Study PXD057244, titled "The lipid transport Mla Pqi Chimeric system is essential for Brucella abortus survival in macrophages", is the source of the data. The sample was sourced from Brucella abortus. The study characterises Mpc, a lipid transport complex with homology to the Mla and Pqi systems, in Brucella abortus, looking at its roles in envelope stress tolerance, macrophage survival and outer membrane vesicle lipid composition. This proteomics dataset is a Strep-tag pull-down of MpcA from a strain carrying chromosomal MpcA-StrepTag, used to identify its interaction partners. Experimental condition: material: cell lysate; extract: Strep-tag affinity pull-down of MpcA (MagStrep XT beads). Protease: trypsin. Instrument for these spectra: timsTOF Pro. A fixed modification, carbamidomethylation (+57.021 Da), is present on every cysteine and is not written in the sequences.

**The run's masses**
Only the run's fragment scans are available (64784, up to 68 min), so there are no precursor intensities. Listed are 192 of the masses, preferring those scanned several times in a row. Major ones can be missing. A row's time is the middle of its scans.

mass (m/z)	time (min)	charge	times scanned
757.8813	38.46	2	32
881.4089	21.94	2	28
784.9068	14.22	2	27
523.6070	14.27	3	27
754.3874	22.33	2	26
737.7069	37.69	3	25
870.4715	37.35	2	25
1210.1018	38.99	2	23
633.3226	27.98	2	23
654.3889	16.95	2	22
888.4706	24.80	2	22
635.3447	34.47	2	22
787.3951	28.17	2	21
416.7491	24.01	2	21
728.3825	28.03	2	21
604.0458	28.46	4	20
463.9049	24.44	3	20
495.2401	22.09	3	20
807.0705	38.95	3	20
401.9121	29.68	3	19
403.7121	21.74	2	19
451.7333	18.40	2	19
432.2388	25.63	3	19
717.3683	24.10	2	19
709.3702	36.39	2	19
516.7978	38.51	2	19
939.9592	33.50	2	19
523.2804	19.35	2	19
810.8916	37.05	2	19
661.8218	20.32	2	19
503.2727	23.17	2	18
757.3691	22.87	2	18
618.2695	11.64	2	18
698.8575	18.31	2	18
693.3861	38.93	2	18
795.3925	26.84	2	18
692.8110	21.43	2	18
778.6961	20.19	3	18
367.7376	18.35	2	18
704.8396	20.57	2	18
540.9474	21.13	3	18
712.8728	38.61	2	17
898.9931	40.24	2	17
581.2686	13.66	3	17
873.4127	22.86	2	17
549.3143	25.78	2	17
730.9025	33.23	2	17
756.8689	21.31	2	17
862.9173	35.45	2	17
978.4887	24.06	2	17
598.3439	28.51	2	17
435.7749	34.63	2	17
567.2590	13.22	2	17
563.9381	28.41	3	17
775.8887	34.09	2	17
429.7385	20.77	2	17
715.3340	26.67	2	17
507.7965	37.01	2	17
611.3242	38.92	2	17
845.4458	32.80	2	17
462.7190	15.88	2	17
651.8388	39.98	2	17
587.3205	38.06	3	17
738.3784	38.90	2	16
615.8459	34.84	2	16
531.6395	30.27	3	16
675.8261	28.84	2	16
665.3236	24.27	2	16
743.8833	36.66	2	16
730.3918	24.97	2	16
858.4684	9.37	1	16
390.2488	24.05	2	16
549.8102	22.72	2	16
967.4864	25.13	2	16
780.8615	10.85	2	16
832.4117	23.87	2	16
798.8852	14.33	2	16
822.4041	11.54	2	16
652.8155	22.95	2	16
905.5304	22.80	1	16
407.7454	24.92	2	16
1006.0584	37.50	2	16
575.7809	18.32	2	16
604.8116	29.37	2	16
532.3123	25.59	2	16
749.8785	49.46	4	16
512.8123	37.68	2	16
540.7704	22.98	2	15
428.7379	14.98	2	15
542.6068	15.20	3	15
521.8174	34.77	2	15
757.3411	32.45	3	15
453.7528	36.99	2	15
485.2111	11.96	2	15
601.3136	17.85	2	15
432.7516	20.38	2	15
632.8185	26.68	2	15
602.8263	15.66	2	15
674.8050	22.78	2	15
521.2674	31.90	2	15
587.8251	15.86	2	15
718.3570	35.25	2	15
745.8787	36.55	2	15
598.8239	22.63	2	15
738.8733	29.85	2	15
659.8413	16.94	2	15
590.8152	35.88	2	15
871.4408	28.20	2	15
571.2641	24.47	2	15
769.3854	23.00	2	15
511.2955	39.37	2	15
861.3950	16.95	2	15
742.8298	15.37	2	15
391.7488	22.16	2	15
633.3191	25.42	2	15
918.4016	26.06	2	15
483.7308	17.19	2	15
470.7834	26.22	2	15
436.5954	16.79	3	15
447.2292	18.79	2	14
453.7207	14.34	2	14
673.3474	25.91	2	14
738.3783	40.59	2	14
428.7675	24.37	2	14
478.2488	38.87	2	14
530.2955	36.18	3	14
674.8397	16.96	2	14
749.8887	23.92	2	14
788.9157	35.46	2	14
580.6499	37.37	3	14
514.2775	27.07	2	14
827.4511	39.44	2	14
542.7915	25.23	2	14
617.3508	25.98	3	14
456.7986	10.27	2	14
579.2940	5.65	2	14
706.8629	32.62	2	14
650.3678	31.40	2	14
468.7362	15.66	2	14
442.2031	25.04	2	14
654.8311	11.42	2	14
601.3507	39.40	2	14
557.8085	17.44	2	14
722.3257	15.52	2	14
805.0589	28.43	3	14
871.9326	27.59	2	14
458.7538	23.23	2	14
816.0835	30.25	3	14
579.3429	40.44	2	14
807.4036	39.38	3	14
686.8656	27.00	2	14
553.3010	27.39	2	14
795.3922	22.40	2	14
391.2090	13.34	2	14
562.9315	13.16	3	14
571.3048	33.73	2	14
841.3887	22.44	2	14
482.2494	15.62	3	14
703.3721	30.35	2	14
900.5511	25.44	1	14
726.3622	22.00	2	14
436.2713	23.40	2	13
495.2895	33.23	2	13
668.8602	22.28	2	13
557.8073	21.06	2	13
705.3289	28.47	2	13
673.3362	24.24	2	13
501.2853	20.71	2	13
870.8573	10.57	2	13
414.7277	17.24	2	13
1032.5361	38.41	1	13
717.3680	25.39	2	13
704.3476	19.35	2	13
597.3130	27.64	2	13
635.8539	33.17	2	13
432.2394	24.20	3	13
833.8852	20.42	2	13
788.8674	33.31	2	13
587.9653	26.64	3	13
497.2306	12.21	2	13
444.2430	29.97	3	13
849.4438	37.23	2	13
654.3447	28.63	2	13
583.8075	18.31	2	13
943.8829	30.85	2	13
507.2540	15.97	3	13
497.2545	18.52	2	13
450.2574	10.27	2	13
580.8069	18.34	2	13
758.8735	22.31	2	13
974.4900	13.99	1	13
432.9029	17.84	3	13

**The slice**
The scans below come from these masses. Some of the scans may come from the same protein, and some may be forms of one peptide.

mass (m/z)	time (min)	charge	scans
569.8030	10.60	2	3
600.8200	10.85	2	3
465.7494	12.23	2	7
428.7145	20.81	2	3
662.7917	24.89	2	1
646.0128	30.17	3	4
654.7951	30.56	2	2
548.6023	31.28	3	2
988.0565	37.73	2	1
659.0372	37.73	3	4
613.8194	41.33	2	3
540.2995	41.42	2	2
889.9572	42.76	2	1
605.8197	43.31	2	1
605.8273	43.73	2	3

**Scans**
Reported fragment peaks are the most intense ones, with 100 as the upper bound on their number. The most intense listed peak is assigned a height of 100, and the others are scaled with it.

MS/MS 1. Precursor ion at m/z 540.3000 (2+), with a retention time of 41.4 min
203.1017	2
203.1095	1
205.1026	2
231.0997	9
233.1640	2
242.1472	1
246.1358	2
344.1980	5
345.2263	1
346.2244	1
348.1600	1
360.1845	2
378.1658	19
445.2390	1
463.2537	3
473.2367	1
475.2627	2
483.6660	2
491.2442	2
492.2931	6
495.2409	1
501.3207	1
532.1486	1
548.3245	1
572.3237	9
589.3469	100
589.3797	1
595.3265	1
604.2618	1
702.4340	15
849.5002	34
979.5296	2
Interpreted peaks: [(345.2263, "y3"), (492.2931, "y4"), (589.3469, "y5"), (702.4340, "y6"), (849.5002, "y7"), (231.0997, "b2"), (378.1658, "b3"), (491.2442, "b4"), (475.2627, "y4-17"), (572.3237, "y5-17"), (473.2367, "b4-18"), (203.1017, "a2"), (463.2537, "a4"), (344.1980, "internal PFV")]
What it could be:
1. TEFLPFVAR (high)
From: Glycine dehydrogenase (decarboxylating) (gcvP, P62920)

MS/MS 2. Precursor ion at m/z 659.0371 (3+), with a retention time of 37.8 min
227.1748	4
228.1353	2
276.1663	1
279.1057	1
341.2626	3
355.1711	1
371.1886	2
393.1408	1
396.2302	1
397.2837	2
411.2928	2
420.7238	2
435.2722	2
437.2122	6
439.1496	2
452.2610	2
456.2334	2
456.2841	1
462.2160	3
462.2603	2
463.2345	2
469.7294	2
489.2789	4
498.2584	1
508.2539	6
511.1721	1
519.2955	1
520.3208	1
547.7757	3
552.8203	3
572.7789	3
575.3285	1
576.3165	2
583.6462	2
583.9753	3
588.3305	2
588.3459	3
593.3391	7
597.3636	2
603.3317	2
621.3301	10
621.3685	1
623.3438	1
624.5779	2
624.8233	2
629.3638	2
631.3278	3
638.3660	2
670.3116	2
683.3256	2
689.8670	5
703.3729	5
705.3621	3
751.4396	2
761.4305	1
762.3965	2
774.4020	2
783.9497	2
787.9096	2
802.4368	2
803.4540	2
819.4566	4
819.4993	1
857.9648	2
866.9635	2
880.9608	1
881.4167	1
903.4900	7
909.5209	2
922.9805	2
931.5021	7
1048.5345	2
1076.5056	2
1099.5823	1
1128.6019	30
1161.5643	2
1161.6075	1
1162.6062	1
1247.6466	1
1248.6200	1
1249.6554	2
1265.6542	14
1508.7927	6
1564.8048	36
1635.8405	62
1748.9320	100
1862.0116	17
Interpreted peaks: [(276.1663, "y2"), (489.2789, "y4"), (588.3459, "y5"), (703.3729, "y6"), (802.4368, "y7"), (903.4900, "y8"), (1128.6019, "y10"), (1265.6542, "y11"), (689.8670, "y12(2+)"), (1564.8048, "y14"), (1635.8405, "y15"), (1748.9320, "y16"), (583.6462, "y16(3+)"), (1862.0116, "y17"), (931.5021, "y17(2+)"), (227.1748, "b2"), (411.2928, "b4"), (597.3636, "b6"), (1247.6466, "y11-18"), (1248.6200, "y11-17"), (624.8233, "y11-17(2+)"), (774.4020, "y14-17(2+)"), (437.2122, "internal GELH"), (583.9753, "y16(3+) iso1")]
What it could be:
1. ILLAGELHPQTVDVVNTR (high)
From: Glycine dehydrogenase (decarboxylating) (gcvP, P62920)

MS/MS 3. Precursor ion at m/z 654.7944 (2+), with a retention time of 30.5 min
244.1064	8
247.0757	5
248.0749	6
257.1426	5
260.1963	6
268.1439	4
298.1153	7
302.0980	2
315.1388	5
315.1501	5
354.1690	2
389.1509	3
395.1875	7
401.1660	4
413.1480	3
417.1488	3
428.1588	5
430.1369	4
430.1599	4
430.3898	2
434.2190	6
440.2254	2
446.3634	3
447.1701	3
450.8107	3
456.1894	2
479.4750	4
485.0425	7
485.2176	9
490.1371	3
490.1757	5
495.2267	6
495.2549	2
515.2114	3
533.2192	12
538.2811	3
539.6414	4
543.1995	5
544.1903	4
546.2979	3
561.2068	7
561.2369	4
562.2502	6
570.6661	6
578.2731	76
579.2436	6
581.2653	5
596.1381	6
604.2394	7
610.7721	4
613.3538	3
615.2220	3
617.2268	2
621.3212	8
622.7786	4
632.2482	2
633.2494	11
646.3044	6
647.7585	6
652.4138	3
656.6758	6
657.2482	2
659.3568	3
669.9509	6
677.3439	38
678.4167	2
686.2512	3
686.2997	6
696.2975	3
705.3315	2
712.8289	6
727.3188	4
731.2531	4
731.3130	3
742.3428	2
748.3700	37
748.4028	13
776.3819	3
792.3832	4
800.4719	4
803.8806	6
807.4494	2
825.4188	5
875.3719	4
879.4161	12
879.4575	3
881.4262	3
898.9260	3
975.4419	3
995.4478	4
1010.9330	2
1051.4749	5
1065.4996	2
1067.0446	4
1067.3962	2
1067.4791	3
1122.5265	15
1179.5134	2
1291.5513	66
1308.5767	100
Interpreted peaks: [(434.2190, "y3"), (578.2731, "y5"), (677.3439, "y6"), (748.3700, "y7"), (879.4161, "y8"), (1065.4996, "y10"), (244.1064, "b2"), (315.1501, "b3"), (561.2068, "b5"), (632.2482, "b6"), (731.3130, "b7"), (875.3719, "b9"), (561.2369, "y5-17"), (543.1995, "b5-18"), (533.2192, "a5"), (1308.5767, "p"), (389.1509, "internal ADMA")]
What it could be:
1. WGADMAVGSMQR (high)
From: Glycine dehydrogenase (decarboxylating) (gcvP, P62920)

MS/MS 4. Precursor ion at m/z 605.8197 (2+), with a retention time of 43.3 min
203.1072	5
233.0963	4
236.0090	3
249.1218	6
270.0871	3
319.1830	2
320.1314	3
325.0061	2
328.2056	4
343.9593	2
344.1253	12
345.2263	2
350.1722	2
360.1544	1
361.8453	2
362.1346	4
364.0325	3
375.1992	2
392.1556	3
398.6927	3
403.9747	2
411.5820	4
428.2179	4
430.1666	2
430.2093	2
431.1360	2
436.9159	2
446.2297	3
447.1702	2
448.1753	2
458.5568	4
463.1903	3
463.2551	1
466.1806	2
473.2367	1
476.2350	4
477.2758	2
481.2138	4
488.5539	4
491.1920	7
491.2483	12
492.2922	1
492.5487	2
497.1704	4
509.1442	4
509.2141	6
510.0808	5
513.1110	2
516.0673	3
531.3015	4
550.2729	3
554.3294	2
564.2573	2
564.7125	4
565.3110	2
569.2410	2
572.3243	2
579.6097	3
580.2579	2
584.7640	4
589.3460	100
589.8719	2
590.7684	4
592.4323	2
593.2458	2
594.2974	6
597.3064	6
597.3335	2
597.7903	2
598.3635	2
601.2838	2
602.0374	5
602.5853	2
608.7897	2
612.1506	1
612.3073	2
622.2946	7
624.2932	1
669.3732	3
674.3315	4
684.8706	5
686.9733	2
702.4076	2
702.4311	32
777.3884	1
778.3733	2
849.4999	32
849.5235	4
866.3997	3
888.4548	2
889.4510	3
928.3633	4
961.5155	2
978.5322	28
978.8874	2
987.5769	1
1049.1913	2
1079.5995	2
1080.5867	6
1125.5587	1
Relative to scan 1, this peptide measures about 131.04 Da heavier. Shared peaks include that scan's y3, y4, y5, y6 and y7. Moved by the same mass: that scan's b2 to 362.1346 (b3 here), b3 to 509.2141 (b4 here), b4 to 622.2946 (b5 here).
Interpreted peaks: [(345.2263, "y3"), (492.2922, "y4"), (589.3460, "y5"), (702.4311, "y6"), (849.4999, "y7"), (978.5322, "y8"), (1079.5995, "y9"), (233.0963, "b2"), (362.1346, "b3"), (509.2141, "b4"), (622.2946, "b5"), (866.3997, "b7"), (572.3243, "y5-17"), (961.5155, "y8-17"), (531.3015, "y9-18(2+)"), (344.1253, "b3-18"), (491.1920, "b4-18"), (481.2138, "a4"), (594.2974, "a5"), (597.3064, "p-17(2+)"), (491.2483, "internal TEFL")]
What it could be:
1. MTEFLPFVAR (high)
From: Glycine dehydrogenase (decarboxylating) (gcvP, P62920)

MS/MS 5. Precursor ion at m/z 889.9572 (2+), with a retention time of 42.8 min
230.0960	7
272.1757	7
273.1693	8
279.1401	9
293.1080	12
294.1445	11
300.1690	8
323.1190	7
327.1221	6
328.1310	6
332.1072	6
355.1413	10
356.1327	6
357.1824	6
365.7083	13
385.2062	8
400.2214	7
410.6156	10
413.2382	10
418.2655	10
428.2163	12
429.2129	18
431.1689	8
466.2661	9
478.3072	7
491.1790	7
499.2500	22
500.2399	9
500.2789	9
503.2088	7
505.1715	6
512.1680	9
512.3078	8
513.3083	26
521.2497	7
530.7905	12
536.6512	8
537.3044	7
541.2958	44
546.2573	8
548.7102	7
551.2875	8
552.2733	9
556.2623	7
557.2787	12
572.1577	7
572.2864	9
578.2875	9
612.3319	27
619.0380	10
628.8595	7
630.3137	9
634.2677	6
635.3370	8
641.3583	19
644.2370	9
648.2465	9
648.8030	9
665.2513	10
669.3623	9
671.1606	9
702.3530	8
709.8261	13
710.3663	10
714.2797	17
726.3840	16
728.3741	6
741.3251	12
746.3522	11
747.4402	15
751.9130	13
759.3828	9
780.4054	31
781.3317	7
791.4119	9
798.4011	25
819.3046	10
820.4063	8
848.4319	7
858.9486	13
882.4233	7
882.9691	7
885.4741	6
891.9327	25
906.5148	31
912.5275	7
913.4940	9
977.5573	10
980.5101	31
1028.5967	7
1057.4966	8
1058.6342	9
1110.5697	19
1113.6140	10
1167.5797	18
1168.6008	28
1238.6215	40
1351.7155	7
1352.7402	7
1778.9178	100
Interpreted peaks: [(418.2655, "y4"), (1110.5697, "y10"), (1167.5797, "y11"), (1238.6215, "y12"), (1351.7155, "y13"), (428.2163, "b5"), (541.2958, "b6"), (612.3319, "b7"), (669.3623, "b8"), (798.4011, "b9"), (980.5101, "b11-18"), (400.2214, "a5"), (641.3583, "a8"), (1778.9178, "p")]
What it could be:
1. AAGVEIAGESLFDTVTAK (fairly high)
From: Glycine dehydrogenase (decarboxylating) (gcvP, P62920)

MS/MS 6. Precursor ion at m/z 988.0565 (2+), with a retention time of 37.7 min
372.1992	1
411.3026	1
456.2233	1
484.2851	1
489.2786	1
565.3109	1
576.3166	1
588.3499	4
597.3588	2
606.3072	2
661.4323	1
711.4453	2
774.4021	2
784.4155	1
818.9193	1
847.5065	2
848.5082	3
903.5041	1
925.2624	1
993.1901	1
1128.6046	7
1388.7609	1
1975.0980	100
The same neutral mass as scan 2, at another charge and at about the same time. The peaks in common include that scan's b4, b6, y4, y5, y8 and y10.
Interpreted peaks: [(489.2786, "y4"), (588.3499, "y5"), (903.5041, "y8"), (1128.6046, "y10"), (411.3026, "b4"), (597.3588, "b6"), (847.5065, "b8"), (372.1992, "y3-18"), (774.4021, "y14-17(2+)"), (1975.0980, "p")]
What it could be:
1. ILLAGELHPQTVDVVNTR (fairly high)
From: Glycine dehydrogenase (decarboxylating) (gcvP, P62920)

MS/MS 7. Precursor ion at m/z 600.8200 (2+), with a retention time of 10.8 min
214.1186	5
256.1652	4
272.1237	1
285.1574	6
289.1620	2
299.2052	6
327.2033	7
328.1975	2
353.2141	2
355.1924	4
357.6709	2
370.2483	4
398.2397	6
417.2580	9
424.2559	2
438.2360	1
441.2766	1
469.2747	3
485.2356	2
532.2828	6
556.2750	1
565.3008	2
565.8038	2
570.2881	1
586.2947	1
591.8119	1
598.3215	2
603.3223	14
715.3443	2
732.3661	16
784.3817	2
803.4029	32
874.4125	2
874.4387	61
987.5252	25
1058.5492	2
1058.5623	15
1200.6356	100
Interpreted peaks: [(289.1620, "y3"), (417.2580, "y4"), (532.2828, "y5"), (603.3223, "y6"), (732.3661, "y7"), (803.4029, "y8"), (874.4387, "y9"), (987.5252, "y10"), (1058.5623, "y11"), (565.3008, "y12(2+)"), (214.1186, "b3"), (327.2033, "b4"), (398.2397, "b5"), (469.2747, "b6"), (598.3215, "b7"), (784.3817, "b9"), (586.2947, "y6-17"), (715.3443, "y7-17"), (370.2483, "a5"), (591.8119, "p-18(2+)"), (1200.6356, "p"), (256.1652, "internal AAI"), (272.1237, "internal AAE"), (565.8038, "y12(2+) iso1")]
What it could be:
1. AAAIAAEADKGGR (high)
From: Glycine dehydrogenase (decarboxylating) (gcvP, P62920)

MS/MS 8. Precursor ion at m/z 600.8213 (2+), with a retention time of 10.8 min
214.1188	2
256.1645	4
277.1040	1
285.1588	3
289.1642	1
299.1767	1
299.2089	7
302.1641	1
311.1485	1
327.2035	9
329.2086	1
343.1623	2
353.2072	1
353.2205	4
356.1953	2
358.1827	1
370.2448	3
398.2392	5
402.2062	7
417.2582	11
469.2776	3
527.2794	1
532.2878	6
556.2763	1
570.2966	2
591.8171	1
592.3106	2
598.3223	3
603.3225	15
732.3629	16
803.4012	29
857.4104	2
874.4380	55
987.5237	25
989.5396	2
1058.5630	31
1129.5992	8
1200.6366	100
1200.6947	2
Same precursor as scan 7 and at about the same time. The peaks in common include that scan's y4, y5, y6, y7, y8, y9, y10 and y11.
Interpreted peaks: [(289.1642, "y3"), (417.2582, "y4"), (532.2878, "y5"), (603.3225, "y6"), (302.1641, "y6(2+)"), (732.3629, "y7"), (803.4012, "y8"), (402.2062, "y8(2+)"), (874.4380, "y9"), (987.5237, "y10"), (1058.5630, "y11"), (1129.5992, "y12"), (214.1188, "b3"), (327.2035, "b4"), (398.2392, "b5"), (469.2776, "b6"), (598.3223, "b7"), (857.4104, "y9-17"), (299.2089, "a4"), (370.2448, "a5"), (591.8171, "p-18(2+)"), (592.3106, "p-17(2+)"), (1200.6366, "p"), (256.1645, "internal AAI"), (343.1623, "internal AAEA")]
What it could be:
1. AAAIAAEADKGGR (high)
From: Glycine dehydrogenase (decarboxylating) (gcvP, P62920)

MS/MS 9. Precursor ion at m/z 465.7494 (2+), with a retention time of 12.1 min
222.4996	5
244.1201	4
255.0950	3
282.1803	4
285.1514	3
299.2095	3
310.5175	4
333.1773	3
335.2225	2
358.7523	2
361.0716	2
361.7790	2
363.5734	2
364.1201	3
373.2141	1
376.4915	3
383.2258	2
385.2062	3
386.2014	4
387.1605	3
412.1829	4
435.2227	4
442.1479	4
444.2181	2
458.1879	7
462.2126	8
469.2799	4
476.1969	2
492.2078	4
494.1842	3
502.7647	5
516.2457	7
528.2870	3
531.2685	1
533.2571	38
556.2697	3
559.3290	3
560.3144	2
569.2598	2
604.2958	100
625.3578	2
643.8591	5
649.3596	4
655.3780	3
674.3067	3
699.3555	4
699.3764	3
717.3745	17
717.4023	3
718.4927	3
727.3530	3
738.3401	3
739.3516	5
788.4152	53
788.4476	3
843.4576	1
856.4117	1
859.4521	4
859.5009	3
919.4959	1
Against scan 7, this peptide measures about 270.14 Da lighter. The peaks in common include that scan's b6. Shifted by that mass: scan 7's y6 to 333.1773 (y3 here), y8 to 533.2571 (y5 here), y9 to 604.2958 (y6 here), y10 to 717.3745 (y7 here), y11 to 788.4152 (y8 here).
Interpreted peaks: [(333.1773, "y3"), (533.2571, "y5"), (604.2958, "y6"), (717.3745, "y7"), (788.4152, "y8"), (859.4521, "y9"), (469.2799, "b6"), (386.2014, "y8-17(2+)"), (385.2062, "internal IAAE")]
What it could be:
1. AAAIAAEADK (high)
From: Glycine dehydrogenase (decarboxylating) (gcvP, P62920)

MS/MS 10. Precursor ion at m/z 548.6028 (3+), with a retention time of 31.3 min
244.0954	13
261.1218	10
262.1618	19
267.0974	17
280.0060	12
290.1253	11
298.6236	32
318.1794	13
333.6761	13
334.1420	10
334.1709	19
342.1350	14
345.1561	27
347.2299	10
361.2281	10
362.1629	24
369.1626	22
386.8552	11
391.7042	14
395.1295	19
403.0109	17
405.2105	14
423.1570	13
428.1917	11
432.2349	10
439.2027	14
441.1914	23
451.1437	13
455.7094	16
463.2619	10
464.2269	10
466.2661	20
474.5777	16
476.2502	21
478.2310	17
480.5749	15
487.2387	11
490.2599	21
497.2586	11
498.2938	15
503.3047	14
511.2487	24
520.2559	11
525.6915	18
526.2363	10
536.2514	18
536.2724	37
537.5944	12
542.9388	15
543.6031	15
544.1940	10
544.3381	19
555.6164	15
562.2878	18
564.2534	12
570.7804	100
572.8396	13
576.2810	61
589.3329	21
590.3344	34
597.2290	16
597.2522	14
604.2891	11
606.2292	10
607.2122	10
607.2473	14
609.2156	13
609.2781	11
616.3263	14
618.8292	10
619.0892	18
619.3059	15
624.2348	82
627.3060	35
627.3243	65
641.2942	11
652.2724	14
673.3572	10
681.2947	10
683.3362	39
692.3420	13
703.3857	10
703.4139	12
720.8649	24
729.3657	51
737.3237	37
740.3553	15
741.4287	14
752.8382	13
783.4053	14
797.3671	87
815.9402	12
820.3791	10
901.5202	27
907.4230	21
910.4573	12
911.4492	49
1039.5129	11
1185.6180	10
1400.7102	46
Interpreted peaks: [(536.2724, "y4"), (683.3362, "y5"), (391.7042, "y6(2+)"), (911.4492, "y7"), (1039.5129, "y8"), (520.2559, "y8(2+)"), (570.7804, "y9(2+)"), (627.3243, "y10(2+)"), (1400.7102, "y11"), (729.3657, "y12(2+)"), (244.0954, "b3"), (511.2487, "y8-18(2+)"), (692.3420, "y11-17(2+)"), (720.8649, "y12-17(2+)"), (318.1794, "internal GFL"), (334.1420, "internal EGF")]
What it could be:
1. GEGFLTQEVFHSHR (high)
From: Glycine dehydrogenase (decarboxylating) (gcvP, P62920)

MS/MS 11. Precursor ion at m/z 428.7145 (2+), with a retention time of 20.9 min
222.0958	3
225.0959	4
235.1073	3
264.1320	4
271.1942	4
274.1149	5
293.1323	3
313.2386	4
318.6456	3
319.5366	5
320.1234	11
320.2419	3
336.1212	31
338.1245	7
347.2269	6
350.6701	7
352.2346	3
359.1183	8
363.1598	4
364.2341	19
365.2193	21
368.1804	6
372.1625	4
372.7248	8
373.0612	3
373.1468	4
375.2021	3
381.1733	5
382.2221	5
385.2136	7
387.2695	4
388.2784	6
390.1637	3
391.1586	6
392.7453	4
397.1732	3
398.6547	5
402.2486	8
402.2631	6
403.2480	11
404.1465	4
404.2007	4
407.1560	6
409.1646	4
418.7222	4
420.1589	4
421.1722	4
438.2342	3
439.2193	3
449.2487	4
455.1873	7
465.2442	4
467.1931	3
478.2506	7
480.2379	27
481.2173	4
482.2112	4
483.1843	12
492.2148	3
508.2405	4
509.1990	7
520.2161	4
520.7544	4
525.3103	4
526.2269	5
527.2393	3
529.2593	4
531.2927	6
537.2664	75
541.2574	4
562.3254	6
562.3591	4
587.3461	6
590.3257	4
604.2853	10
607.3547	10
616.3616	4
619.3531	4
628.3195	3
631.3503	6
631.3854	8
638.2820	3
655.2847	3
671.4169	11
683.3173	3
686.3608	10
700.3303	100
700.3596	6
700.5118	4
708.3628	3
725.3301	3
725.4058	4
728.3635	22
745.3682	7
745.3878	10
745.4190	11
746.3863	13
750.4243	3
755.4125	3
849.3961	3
Interpreted peaks: [(365.2193, "y3"), (480.2379, "y4"), (537.2664, "y5"), (700.3303, "y6"), (350.6701, "y6(2+)"), (492.2148, "b5"), (320.1234, "internal GDF"), (336.1212, "internal YGD"), (391.1586, "internal GDFA"), (483.1843, "internal YGDF")]
What it could be:
1. GVYGDFAK (fairly high)
From: Glycine dehydrogenase (decarboxylating) (gcvP, P62920)

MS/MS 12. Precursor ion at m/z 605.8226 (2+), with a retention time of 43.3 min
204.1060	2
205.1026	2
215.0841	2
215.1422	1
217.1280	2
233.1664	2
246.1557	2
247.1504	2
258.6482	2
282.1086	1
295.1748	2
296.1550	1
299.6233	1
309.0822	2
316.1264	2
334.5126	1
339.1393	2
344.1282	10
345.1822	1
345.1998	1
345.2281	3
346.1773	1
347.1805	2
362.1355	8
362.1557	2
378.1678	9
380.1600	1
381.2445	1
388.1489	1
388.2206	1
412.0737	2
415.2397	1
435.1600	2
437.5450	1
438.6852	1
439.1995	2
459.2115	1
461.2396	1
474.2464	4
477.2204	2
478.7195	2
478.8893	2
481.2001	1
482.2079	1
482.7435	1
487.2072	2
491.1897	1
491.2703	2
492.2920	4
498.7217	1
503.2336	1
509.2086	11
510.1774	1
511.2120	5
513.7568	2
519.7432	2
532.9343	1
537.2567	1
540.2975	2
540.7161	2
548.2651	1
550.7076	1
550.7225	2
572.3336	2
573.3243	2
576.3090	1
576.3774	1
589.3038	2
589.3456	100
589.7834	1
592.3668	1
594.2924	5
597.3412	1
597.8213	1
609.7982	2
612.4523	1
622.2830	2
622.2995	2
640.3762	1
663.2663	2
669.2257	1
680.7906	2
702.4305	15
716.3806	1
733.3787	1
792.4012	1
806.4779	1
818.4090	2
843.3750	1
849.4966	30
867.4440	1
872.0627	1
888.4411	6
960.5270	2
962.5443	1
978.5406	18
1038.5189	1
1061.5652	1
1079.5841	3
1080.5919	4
The same precursor as scan 4 and at about the same time. The peaks in common include scan 4's b5, y3, y4, y5, y6, y7, y8 and y9.
Interpreted peaks: [(246.1557, "y2"), (345.2281, "y3"), (492.2920, "y4"), (589.3456, "y5"), (295.1748, "y5(2+)"), (702.4305, "y6"), (849.4966, "y7"), (978.5406, "y8"), (1079.5841, "y9"), (540.2975, "y9(2+)"), (362.1355, "b3"), (509.2086, "b4"), (622.2830, "b5"), (960.5270, "y8-18"), (1061.5652, "y9-18"), (215.0841, "b2-18"), (344.1282, "b3-18"), (491.1897, "b4-18"), (205.1026, "a2"), (594.2924, "a5"), (378.1678, "internal TEF"), (1080.5919, "y9 iso1")]
What it could be:
1. MTEFLPFVAR (high)
From: Glycine dehydrogenase (decarboxylating) (gcvP, P62920)

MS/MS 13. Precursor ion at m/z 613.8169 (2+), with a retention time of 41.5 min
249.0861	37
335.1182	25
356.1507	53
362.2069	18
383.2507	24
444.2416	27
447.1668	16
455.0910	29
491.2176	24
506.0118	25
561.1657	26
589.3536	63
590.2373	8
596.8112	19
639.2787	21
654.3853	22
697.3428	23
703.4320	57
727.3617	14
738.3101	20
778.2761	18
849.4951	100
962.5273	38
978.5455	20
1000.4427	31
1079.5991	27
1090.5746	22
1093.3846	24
Compared with scan 12, the neutral mass is about 15.99 Da heavier. Shared peaks include scan 12's y5, y7, y8 and y9.
Interpreted peaks: [(589.3536, "y5"), (849.4951, "y7"), (978.5455, "y8"), (1079.5991, "y9"), (249.0861, "b2")]
What it could be:
1. M(ox)TEFLPFVAR (fairly high)
From: Glycine dehydrogenase (decarboxylating) (gcvP, P62920)

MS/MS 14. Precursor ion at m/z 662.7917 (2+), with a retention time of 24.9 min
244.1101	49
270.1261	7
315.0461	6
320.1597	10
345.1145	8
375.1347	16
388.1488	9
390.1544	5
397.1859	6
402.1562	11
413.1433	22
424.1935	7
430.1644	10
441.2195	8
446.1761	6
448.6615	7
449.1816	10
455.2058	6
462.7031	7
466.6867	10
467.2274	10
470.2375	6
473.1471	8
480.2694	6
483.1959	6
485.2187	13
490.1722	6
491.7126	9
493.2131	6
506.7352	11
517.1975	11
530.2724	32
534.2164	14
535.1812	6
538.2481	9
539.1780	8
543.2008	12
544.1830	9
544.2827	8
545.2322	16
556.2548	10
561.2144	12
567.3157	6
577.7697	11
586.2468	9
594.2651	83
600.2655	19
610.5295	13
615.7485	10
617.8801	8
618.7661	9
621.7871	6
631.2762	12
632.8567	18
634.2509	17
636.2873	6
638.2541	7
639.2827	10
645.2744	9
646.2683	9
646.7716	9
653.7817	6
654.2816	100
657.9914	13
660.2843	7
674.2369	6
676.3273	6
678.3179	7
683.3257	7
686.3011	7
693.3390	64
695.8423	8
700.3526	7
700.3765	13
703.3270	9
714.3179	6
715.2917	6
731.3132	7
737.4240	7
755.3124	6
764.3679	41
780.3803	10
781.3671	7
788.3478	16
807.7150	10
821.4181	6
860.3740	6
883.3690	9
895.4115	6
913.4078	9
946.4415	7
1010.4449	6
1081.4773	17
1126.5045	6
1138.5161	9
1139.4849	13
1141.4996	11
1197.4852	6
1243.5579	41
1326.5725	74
Relative to scan 3, this peptide measures about 15.99 Da heavier. Recurring here: that scan's b2, b5 and b7. Shifted by that mass: that scan's y5 to 594.2651, y6 to 693.3390, y7 to 764.3679, y8 to 895.4115, y10 to 1081.4773.
Interpreted peaks: [(594.2651, "y5"), (693.3390, "y6"), (764.3679, "y7"), (895.4115, "y8"), (1010.4449, "y9"), (1081.4773, "y10"), (1138.5161, "y11"), (244.1101, "b2"), (430.1644, "b4"), (561.2144, "b5"), (731.3132, "b7"), (788.3478, "b8"), (530.2724, "y5-64"), (700.3765, "y7-64"), (946.4415, "y9-64"), (543.2008, "b5-18"), (703.3270, "a7"), (653.7817, "p-18(2+)"), (654.2816, "p-17(2+)"), (375.1347, "internal GADM")]
What it could be:
1. WGADMAVGSM(ox)QR (high)
From: Glycine dehydrogenase (decarboxylating) (gcvP, P62920)

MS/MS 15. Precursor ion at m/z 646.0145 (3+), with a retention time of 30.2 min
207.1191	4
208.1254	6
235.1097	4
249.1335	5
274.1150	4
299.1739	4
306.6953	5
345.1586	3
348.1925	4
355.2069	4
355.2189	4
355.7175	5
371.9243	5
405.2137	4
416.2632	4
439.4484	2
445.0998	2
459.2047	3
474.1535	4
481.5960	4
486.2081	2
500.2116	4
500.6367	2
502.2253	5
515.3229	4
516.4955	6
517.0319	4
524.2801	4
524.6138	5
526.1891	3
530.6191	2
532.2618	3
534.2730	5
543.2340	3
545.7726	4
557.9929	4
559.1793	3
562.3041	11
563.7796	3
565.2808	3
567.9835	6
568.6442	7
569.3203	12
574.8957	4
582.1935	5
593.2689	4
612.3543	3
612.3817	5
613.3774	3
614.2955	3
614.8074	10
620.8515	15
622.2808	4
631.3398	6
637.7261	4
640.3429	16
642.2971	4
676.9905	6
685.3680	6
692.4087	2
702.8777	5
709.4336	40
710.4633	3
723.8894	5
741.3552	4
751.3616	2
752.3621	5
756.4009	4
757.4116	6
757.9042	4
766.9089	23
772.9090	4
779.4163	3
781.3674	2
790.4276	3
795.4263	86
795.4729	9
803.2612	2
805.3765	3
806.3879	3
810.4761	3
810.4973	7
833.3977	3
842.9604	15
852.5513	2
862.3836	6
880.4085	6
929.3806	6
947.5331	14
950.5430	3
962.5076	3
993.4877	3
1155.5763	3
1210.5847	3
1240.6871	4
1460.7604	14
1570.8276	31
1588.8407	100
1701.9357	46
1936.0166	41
Interpreted peaks: [(416.2632, "y3"), (515.3229, "y4"), (612.3817, "y5"), (306.6953, "y5(2+)"), (709.4336, "y6"), (355.2189, "y6(2+)"), (810.4761, "y7"), (947.5331, "y8"), (1240.6871, "y11"), (620.8515, "y11(2+)"), (1460.7604, "y13"), (1588.8407, "y15"), (1701.9357, "y16"), (235.1097, "b2"), (348.1925, "b3"), (405.2137, "b4"), (833.3977, "b8"), (563.7796, "b11(2+)"), (614.2955, "b12(2+)"), (692.4087, "y6-17"), (757.4116, "y14-18(2+)"), (757.9042, "y14-17(2+)"), (1570.8276, "y15-18"), (842.9604, "y16-17(2+)"), (640.3429, "p-17(3+)"), (1936.0166, "p"), (299.1739, "internal IGAG")]
What it could be:
1. SFIGAGYHGVHTPPVIQR (high)
From: Glycine dehydrogenase (decarboxylating) (gcvP, P62920)

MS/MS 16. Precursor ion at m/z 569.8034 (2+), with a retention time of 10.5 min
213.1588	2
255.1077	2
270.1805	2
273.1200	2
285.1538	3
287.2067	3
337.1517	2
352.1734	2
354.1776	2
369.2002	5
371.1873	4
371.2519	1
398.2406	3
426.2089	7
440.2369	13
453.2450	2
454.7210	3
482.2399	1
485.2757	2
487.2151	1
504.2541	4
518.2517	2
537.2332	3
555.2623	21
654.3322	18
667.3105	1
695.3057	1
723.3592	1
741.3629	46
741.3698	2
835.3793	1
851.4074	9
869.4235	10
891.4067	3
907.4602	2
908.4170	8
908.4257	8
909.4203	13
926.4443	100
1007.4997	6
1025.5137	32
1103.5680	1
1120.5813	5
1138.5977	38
Interpreted peaks: [(369.2002, "y3"), (440.2369, "y4"), (555.2623, "y5"), (654.3322, "y6"), (741.3629, "y7"), (371.1873, "y7(2+)"), (869.4235, "y8"), (926.4443, "y9"), (1025.5137, "y10"), (213.1588, "b2"), (270.1805, "b3"), (398.2406, "b4"), (485.2757, "b5"), (907.4602, "b9"), (352.1734, "y3-17"), (723.3592, "y7-18"), (851.4074, "y8-18"), (426.2089, "y8-18(2+)"), (908.4257, "y9-18"), (909.4203, "y9-17"), (454.7210, "y9-18(2+)"), (1007.4997, "y10-18"), (504.2541, "y10-18(2+)"), (1138.5977, "p"), (255.1077, "internal GQS-18"), (273.1200, "internal GQS"), (285.1538, "internal VGQ")]
What it could be:
1. IVGQSVDAHGR (high)
From: Glycine dehydrogenase (decarboxylating) (gcvP, P62920)

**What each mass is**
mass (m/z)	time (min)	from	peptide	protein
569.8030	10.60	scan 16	IVGQSVDAHGR	gcvP
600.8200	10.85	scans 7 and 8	AAAIAAEADKGGR	gcvP
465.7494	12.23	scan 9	AAAIAAEADK	gcvP
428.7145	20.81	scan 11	GVYGDFAK	gcvP
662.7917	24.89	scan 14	WGADMAVGSM(ox)QR	gcvP
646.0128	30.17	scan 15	SFIGAGYHGVHTPPVIQR	gcvP
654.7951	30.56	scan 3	WGADMAVGSMQR	gcvP
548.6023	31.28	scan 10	GEGFLTQEVFHSHR	gcvP
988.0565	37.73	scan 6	ILLAGELHPQTVDVVNTR	gcvP
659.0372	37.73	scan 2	ILLAGELHPQTVDVVNTR	gcvP
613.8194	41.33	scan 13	M(ox)TEFLPFVAR	gcvP
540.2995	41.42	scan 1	TEFLPFVAR	gcvP
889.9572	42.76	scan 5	AAGVEIAGESLFDTVTAK	gcvP
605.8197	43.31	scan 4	MTEFLPFVAR	gcvP
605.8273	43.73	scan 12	MTEFLPFVAR	gcvP

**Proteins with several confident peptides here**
- Scans 1, 2, 3, 4, 5, 6, 7, 8, 9, 10, 11, 12, 13, 14, 15 and 16: 11 peptides of Glycine dehydrogenase (decarboxylating) (gcvP, P62920). These scans cover residues 1-10, 76-93, 165-182, 212-219, 249-260, 289-299, 365-382, 387-399 and 447-460 of its 932 residues.